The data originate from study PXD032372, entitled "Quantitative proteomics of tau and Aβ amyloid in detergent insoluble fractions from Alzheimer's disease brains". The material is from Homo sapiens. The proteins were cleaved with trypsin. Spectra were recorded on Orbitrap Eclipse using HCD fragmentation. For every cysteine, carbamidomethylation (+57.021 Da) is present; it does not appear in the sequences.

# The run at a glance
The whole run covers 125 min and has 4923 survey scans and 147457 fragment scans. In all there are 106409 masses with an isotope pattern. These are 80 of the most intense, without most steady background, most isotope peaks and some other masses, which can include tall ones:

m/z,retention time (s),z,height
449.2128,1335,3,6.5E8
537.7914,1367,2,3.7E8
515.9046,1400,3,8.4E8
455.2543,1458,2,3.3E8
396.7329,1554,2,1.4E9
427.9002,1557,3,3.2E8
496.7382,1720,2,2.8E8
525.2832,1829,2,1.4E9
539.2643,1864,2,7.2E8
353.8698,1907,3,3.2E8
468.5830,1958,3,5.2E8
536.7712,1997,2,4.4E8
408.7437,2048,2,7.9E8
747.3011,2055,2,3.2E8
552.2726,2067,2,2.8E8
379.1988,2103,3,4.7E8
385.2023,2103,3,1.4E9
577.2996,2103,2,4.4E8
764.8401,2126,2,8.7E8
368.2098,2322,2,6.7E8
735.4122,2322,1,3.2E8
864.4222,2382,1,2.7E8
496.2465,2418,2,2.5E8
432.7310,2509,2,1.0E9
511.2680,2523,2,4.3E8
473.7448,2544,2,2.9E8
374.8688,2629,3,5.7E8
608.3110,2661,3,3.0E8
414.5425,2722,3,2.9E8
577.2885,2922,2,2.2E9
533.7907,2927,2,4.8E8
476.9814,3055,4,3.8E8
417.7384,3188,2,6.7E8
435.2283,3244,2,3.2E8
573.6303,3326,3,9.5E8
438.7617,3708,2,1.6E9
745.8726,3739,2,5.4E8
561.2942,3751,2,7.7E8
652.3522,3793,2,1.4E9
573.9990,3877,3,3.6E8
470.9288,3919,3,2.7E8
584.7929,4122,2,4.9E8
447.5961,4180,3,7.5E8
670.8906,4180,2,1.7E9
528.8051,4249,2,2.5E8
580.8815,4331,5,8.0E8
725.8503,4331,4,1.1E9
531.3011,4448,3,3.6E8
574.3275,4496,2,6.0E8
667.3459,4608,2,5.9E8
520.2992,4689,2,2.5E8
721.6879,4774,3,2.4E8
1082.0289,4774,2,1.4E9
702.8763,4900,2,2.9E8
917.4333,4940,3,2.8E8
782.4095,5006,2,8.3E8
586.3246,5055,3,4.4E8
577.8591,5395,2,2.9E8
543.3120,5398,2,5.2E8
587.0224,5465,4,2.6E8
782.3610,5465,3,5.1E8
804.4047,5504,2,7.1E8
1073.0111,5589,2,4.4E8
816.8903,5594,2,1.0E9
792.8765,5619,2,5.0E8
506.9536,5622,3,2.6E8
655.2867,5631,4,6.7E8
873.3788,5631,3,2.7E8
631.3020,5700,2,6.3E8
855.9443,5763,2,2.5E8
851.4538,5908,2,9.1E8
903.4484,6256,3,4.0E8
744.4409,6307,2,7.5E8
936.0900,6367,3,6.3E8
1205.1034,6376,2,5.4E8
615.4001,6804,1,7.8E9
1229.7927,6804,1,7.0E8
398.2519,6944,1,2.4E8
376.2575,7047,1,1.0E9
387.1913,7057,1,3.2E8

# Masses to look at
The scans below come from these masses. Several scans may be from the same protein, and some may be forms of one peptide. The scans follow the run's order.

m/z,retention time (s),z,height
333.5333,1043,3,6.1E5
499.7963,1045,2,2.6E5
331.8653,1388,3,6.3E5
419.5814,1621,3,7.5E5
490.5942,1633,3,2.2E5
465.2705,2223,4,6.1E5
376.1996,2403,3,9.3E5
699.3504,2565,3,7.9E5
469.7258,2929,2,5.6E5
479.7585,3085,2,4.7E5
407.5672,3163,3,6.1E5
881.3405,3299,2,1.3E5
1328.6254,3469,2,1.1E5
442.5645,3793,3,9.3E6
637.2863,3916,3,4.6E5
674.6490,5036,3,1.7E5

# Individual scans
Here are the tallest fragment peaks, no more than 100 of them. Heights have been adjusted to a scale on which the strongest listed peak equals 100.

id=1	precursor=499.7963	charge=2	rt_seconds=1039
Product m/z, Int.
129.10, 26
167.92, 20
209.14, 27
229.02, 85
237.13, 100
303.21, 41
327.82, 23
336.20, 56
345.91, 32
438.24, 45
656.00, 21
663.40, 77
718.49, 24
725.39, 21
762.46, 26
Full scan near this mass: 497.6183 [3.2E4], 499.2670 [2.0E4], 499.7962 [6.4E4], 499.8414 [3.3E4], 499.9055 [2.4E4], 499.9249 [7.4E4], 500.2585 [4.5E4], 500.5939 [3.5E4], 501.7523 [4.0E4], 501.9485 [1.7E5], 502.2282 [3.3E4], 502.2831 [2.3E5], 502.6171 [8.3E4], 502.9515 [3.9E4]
Interpreted peaks: 438.24 y4; 663.40 y6; 762.46 y7; 237.13 b2; 336.20 b3; 129.10 y1-H2O; 209.14 a2
Peptide matches:
1. VHVPKPGHK 0.80

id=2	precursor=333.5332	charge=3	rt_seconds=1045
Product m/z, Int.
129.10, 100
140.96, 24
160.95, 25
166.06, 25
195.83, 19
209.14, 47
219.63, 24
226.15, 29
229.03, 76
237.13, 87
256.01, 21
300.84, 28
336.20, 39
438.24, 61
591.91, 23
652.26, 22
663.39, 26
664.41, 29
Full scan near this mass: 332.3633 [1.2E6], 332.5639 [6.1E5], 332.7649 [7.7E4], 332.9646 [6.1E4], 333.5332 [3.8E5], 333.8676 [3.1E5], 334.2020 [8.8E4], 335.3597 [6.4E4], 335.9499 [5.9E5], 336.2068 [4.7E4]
Interpreted peaks: 438.24 y4; 219.63 y4^2+; 663.39 y6; 237.13 b2; 336.20 b3; 129.10 y1-H2O; 209.14 a2; 226.15 int(PK)
Peptide matches:
1. VHVPKPGHK 0.70

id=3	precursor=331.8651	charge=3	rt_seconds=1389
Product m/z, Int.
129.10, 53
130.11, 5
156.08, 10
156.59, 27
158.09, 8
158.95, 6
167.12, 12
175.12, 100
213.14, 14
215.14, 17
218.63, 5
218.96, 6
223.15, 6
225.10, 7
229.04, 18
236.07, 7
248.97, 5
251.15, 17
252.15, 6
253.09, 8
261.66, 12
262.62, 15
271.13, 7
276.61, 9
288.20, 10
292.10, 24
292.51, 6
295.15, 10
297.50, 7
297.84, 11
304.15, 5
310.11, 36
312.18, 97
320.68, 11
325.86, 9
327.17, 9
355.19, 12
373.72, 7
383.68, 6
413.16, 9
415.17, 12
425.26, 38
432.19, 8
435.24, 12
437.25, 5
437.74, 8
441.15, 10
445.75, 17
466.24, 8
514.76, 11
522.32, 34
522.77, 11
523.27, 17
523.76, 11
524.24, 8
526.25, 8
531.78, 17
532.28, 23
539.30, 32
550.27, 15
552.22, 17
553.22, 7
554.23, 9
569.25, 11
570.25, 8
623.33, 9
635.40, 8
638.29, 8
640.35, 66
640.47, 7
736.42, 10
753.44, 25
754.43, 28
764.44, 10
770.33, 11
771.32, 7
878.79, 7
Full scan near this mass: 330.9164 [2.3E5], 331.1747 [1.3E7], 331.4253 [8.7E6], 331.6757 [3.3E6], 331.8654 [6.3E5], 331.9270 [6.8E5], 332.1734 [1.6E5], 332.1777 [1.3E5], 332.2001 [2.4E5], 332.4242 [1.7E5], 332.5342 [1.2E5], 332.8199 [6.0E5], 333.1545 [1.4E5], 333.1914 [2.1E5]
Interpreted peaks: 175.12 y1; 288.20 y2; 425.26 y3; 213.14 y3^2+; 522.32 y4; 261.66 y4^2+; 635.40 y5; 764.44 y6; 158.09 y1-NH3; 373.72 y6-H2O^2+; 325.86 parent-H2O^3+
Peptide matches:
1. TKELPHLR 0.98
Further peaks fit a co-eluting peptide: KMGDHLTNLHR [z=4] - 312.18 y2; 432.19 b4; 539.30 y4; 569.25 b5; 640.35 y5; 753.44 y6

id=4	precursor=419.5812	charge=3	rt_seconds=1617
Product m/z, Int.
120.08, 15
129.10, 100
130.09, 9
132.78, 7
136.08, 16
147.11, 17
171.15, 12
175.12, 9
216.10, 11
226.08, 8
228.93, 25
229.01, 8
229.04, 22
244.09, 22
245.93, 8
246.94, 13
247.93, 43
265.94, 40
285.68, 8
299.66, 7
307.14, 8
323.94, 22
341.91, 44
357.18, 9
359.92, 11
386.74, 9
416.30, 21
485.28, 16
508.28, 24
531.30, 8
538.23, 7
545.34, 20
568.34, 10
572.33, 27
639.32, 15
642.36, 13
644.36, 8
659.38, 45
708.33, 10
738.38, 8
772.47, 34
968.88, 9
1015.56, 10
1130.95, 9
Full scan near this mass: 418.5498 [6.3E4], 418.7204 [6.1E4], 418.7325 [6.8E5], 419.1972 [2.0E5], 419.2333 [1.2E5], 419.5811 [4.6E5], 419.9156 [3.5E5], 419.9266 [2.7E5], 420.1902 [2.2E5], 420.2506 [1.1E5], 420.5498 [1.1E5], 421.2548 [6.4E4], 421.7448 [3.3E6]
Interpreted peaks: 147.11 y1; 416.30 y3; 545.34 y4; 659.38 y5; 772.47 y6; 386.74 y6^2+; 1015.56 y8; 508.28 y8^2+; 572.33 y9^2+; 485.28 b4; 129.10 y1-H2O; 130.09 y1-NH3; 642.36 y5-NH3; 357.18 int(NEL)
Peptide matches:
1. LKNELNELRK 0.99

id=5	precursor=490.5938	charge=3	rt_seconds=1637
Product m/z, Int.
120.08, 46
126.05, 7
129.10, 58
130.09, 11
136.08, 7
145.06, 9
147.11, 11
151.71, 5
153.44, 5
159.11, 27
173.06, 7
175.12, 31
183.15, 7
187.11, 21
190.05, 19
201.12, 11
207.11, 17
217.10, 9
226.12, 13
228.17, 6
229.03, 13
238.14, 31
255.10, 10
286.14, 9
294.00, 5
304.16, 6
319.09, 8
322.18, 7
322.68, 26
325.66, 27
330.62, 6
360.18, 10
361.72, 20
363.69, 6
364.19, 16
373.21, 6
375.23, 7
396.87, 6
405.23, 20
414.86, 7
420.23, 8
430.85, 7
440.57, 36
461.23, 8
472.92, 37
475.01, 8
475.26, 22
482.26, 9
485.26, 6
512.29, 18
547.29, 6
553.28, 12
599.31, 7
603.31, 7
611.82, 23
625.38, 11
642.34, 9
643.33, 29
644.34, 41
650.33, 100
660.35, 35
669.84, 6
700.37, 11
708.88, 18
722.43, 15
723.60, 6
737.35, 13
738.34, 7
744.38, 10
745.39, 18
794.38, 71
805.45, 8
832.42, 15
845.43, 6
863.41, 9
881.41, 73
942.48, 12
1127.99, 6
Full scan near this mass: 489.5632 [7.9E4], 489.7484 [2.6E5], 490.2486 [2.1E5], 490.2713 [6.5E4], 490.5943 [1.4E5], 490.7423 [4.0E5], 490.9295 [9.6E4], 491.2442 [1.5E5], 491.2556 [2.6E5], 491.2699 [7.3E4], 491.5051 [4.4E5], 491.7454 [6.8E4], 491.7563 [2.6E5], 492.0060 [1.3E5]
Interpreted peaks: nothing assigned
Peptide matches: no reliable match
A peptide near this m/z would explain some peaks: VSGSPSSGFR [z=2] - 175.12 y1; 187.11 b2; 553.28 y5; 650.33 y6; 737.35 y7; 794.38 y8; 881.41 y9

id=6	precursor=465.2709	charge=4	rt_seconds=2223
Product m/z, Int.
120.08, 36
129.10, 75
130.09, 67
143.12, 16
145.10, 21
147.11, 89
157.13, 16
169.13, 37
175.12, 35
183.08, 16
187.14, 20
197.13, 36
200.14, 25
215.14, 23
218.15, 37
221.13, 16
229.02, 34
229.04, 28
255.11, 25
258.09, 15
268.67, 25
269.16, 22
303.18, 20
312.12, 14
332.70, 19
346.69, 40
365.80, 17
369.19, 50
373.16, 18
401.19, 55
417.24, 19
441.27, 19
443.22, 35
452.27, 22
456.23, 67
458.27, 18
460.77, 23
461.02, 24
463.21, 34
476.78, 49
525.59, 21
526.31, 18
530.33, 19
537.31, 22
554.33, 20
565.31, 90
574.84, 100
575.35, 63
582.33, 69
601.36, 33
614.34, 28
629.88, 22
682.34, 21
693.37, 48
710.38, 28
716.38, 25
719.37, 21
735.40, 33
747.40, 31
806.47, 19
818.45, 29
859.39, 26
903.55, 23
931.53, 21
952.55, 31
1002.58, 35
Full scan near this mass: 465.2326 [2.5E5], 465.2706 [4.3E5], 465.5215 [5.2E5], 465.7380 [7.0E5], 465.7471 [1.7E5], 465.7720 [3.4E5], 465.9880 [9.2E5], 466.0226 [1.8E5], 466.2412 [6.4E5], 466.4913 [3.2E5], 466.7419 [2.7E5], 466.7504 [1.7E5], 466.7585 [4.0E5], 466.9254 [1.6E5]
Interpreted peaks: 147.11 y1; 218.15 y2; 441.27 y8^2+; 952.55 y9; 476.78 y9^2+; 526.31 y10^2+; 574.84 y11^2+; 582.33 b5; 710.38 b6; 129.10 y1-H2O; 130.09 y1-NH3; 200.14 y2-H2O; 629.88 y12-H2O^2+; 806.47 y15-NH3^2+; 369.19 b3-NH3; 565.31 b5-NH3; 693.37 b6-NH3; 346.69 b6-H2O^2+; 460.77 parent-H2O^4+; 461.02 parent-NH3^4+
Peptide matches:
1. QTRPVQPVAPRPEALAK 0.90

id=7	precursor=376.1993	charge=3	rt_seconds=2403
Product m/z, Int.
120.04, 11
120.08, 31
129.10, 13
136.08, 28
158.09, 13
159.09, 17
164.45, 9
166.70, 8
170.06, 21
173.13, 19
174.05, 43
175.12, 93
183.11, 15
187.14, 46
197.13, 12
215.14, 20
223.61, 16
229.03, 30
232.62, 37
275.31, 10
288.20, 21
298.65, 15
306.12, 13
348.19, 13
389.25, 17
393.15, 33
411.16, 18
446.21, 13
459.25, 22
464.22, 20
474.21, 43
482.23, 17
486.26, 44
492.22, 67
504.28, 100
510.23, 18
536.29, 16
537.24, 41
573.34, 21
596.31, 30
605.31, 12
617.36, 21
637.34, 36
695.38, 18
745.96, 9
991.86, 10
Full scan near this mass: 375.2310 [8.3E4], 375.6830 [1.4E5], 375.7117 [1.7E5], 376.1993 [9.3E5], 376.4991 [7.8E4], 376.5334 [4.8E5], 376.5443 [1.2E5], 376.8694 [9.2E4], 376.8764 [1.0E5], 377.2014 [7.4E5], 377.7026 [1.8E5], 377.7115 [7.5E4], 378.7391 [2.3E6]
Interpreted peaks: 175.12 y1; 288.20 y2; 504.28 y4; 617.36 y5; 411.16 b4; 510.23 b5; 158.09 y1-NH3; 486.26 y4-H2O; 306.12 b3-H2O; 393.15 b4-H2O; 492.22 b5-H2O; 605.31 b6-H2O; 482.23 a5
Peptide matches:
1. EGHSVLESLR 0.95

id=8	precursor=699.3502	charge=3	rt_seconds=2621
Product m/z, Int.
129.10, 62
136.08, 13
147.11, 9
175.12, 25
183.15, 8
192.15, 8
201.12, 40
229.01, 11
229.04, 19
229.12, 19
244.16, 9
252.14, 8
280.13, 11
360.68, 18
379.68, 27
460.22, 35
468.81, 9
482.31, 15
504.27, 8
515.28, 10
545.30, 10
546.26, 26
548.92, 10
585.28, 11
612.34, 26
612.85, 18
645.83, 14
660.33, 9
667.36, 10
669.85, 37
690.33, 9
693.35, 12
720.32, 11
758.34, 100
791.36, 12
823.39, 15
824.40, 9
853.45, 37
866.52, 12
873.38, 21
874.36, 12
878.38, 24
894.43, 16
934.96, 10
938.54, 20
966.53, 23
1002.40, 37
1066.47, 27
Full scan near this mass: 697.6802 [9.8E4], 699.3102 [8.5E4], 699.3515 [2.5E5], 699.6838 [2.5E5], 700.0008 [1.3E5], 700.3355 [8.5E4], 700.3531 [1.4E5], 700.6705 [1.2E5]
Interpreted peaks: 175.12 y1; 546.26 y5; 758.34 y7; 379.68 y7^2+; 873.38 y8; 1002.40 y9; 229.12 b2; 853.45 b8; 966.53 b9; 612.34 b11^2+; 669.85 b12^2+; 201.12 a2; 938.54 a9; 693.35 parent-H2O^3+
Peptide matches:
1. DLSGRPLNIKEDPDGENAR 0.90

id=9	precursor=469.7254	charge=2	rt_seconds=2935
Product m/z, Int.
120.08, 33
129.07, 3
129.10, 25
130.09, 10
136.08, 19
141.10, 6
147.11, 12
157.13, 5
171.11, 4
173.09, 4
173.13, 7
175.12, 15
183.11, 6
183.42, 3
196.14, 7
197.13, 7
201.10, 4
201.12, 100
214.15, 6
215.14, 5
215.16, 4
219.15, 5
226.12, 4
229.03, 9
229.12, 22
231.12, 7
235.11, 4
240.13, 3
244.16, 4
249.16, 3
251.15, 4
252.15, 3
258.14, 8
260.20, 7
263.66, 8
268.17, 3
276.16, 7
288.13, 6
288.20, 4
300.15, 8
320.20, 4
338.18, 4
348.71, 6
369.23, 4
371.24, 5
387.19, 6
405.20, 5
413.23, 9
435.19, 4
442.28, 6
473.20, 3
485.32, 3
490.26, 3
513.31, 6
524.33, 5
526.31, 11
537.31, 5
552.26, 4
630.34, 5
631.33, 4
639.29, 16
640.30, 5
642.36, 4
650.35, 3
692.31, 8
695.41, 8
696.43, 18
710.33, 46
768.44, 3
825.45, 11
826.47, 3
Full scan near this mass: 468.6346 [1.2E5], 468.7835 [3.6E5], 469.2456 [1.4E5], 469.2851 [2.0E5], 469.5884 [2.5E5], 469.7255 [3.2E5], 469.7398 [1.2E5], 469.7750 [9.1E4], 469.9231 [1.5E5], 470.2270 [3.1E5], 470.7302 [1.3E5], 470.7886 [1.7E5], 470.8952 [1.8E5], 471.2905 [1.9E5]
Interpreted peaks: 147.11 y1; 276.16 y2; 405.20 y3; 552.26 y4; 639.29 y5; 710.33 y6; 229.12 b2; 300.15 b3; 387.19 b4; 129.10 y1-H2O; 130.09 y1-NH3; 258.14 y2-H2O; 692.31 y6-H2O; 201.12 a2; 235.11 int(SF); 120.08 immonium F
Peptide matches:
1. DLASFEEK 0.99

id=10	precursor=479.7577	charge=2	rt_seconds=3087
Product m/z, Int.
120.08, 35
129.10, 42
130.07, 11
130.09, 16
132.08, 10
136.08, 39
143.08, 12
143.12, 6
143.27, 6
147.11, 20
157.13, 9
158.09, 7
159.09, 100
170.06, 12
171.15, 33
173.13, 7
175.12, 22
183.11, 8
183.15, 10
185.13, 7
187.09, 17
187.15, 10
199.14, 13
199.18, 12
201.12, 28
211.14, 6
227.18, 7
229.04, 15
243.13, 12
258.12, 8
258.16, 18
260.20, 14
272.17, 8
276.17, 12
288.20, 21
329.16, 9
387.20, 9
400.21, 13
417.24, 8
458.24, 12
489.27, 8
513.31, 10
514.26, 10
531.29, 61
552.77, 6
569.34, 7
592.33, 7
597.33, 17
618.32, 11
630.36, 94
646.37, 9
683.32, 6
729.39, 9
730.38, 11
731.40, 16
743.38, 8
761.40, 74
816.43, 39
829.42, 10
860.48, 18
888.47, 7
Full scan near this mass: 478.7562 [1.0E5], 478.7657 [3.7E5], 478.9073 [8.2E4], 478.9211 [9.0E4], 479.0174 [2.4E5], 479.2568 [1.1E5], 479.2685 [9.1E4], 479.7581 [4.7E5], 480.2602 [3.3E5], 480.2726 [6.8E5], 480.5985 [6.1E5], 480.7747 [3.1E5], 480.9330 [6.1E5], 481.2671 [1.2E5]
Interpreted peaks: 175.12 y1; 288.20 y2; 417.24 y3; 531.29 y4; 630.36 y5; 816.43 y6; 143.08 b2; 329.16 b3; 158.09 y1-NH3; 514.26 y4-NH3; 400.21 y6-NH3^2+; 159.09 immonium W
Peptide matches:
1. AAWVNEIR 0.99

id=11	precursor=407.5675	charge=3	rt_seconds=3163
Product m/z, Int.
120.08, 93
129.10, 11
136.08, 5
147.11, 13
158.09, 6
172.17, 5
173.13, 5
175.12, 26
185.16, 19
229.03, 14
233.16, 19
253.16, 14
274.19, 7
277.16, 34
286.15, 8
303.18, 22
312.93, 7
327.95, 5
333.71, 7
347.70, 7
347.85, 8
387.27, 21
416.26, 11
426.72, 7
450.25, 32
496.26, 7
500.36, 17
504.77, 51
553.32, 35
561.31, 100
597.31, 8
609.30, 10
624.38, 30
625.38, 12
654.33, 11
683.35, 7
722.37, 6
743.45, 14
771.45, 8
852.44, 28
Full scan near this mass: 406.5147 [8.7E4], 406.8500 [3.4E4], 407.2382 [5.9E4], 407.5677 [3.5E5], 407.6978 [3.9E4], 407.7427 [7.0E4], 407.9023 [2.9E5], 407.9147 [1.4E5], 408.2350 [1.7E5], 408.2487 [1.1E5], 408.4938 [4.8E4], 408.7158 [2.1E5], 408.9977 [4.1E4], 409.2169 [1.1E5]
Interpreted peaks: 175.12 y1; 303.18 y2; 450.25 y3; 597.31 y4; 654.33 y5; 852.44 y7; 426.72 y7^2+; 504.77 y8^2+; 561.31 y9^2+; 624.38 b6; 771.45 b7; 158.09 y1-NH3; 286.15 y2-NH3; 496.26 y8-NH3^2+; 185.16 a2; 120.08 immonium F
Peptide matches:
1. VLRPTGFFQR 0.99

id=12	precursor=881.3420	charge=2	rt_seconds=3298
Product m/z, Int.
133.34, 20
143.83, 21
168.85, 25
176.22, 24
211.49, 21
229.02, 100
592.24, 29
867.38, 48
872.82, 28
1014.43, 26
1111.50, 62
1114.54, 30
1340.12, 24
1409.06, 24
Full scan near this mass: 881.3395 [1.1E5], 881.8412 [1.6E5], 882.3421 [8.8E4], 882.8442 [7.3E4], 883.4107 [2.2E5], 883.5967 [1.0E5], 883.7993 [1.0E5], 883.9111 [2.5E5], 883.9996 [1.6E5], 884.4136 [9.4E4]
Interpreted peaks: 592.24 y4; 867.38 y6; 1014.43 y7; 1111.50 y8; 872.82 parent-NH3^2+
Peptide matches:
1. QCSDCPFFQECQR 0.90

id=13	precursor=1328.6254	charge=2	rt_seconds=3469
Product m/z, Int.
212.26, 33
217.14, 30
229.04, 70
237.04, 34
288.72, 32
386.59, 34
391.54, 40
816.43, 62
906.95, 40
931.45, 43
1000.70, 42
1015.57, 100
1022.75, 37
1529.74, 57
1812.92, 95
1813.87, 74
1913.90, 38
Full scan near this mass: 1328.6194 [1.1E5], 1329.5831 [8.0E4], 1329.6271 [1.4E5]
Interpreted peaks: 816.43 y7; 931.45 y8; 1529.74 y13; 906.95 y16^2+
Peptide matches:
1. ELQAEGSEPSVNQDQLDNQATVQR 0.60

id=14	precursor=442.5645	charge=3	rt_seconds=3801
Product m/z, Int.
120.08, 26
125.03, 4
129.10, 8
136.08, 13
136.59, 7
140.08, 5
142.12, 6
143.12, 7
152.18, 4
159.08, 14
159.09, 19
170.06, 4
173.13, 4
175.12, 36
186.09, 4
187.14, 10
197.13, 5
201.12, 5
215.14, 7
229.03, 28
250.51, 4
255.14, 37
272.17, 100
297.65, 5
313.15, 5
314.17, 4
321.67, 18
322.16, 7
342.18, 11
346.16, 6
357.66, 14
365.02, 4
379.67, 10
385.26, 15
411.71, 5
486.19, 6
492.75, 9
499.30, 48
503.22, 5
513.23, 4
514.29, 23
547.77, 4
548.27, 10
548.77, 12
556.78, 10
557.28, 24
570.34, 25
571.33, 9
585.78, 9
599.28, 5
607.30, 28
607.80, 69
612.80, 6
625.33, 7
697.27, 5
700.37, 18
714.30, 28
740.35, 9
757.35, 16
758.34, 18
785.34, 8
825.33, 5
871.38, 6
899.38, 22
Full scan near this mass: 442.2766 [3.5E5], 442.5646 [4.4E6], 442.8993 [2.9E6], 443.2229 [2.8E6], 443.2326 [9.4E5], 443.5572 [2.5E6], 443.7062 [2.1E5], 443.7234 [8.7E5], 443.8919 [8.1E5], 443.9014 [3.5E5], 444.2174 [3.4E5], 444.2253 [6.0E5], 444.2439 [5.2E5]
Interpreted peaks: nothing assigned
Peptide matches: unidentified

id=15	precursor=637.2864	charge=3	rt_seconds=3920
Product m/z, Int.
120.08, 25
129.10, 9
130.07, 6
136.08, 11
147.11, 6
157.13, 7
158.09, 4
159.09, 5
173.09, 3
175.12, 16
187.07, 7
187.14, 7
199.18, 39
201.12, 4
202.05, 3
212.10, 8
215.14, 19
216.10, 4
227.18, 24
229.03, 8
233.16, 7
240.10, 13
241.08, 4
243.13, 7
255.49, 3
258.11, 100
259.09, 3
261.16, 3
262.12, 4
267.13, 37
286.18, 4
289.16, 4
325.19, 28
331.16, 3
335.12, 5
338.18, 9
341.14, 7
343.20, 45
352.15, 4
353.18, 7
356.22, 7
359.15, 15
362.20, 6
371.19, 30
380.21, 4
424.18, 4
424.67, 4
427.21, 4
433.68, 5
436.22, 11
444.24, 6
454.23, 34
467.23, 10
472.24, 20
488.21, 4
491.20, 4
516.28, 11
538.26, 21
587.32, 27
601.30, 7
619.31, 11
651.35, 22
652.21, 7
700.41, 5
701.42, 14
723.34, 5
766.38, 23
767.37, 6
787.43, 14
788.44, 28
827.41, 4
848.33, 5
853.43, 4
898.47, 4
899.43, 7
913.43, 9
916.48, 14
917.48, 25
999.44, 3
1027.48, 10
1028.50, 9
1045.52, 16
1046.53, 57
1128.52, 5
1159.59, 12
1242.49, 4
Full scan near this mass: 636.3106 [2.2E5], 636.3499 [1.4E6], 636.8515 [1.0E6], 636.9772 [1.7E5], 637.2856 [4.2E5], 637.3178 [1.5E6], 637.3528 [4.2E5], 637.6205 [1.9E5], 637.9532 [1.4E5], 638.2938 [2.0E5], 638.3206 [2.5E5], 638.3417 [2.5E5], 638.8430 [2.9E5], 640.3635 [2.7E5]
Interpreted peaks: 175.12 y1; 338.18 y2; 467.23 y3; 538.26 y4; 651.35 y5; 766.38 y6; 913.43 y7; 1027.48 y8; 1128.52 y9; 335.12 b5^2+; 158.09 y1-NH3; 491.20 b4-H2O; 652.21 b5-NH3; 433.68 b7-NH3^2+; 1242.49 b10-NH3; 120.08 immonium F; 136.08 immonium Y
Peptide matches:
1. QNEHCLTNFDLAEYR 0.98
Further peaks fit a co-eluting peptide: LLEESIANLNR [z=2] - 227.18 b2; 356.22 b3; 516.28 y4; 587.32 y5; 700.41 y6; 916.48 y8

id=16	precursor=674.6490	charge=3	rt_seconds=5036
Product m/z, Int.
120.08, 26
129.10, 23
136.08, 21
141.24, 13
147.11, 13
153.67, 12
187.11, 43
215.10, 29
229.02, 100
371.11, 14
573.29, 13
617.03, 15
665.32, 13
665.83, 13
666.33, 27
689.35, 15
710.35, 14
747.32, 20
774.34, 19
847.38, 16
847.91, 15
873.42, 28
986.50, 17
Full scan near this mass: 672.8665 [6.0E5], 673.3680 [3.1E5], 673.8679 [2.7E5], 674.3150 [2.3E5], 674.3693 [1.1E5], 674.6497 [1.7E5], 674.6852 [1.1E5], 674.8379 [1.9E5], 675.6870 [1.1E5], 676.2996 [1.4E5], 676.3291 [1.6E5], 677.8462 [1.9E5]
Interpreted peaks: 573.29 y4; 710.35 y5; 873.42 y6; 986.50 y7; 847.38 y13^2+; 215.10 b2; 187.11 a2; 120.08 immonium F; 136.08 immonium Y
Peptide matches:
1. DVLFGNMEEIYHFHNR isolated at M+1 0.90

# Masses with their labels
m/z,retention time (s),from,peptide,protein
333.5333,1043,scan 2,VHVPKPGHK (uncertain),"MYO5A, if the peptide is right"
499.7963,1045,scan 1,VHVPKPGHK (uncertain),"MYO5A, if the peptide is right"
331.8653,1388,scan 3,TKELPHLR,MYO5A
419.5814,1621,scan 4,LKNELNELRK,MYO5A
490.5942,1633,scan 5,unassigned,-
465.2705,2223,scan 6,QTRPVQPVAPRPEALAK,MCF2L
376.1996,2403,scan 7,EGHSVLESLR,MCF2L
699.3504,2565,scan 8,DLSGRPLNIKEDPDGENAR,MYEF2
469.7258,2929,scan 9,DLASFEEK,MCF2L
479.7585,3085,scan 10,AAWVNEIR,MCF2L
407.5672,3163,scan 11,VLRPTGFFQR,MCF2L
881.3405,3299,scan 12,QCSDCPFFQECQR,MCF2L
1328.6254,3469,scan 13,ELQAEGSEPSVNQDQLDNQATVQR (uncertain),"MCF2L, if the peptide is right"
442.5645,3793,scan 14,unassigned,-
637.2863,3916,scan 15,QNEHCLTNFDLAEYR,MYO5A
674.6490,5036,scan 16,DVLFGNMEEIYHFHNR isolated at M+1,MCF2L

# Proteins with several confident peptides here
- Scans 3, 4 and 15: 3 peptides of Unconventional myosin-Va (MYO5A, Q9Y4I1). These scans cover residues 56-63, 1218-1227 and 1585-1599 of its 1855 residues. Scans 1 and 2 may belong here too.
- Scans 6, 7, 9, 10, 11, 12 and 16: 7 peptides of Guanine nucleotide exchange factor DBS (MCF2L, O15068). These scans cover residues 165-174, 291-300, 393-400, 561-577, 679-694, 740-752 and 934-941 of its 1137 residues. Scan 13 may belong here too.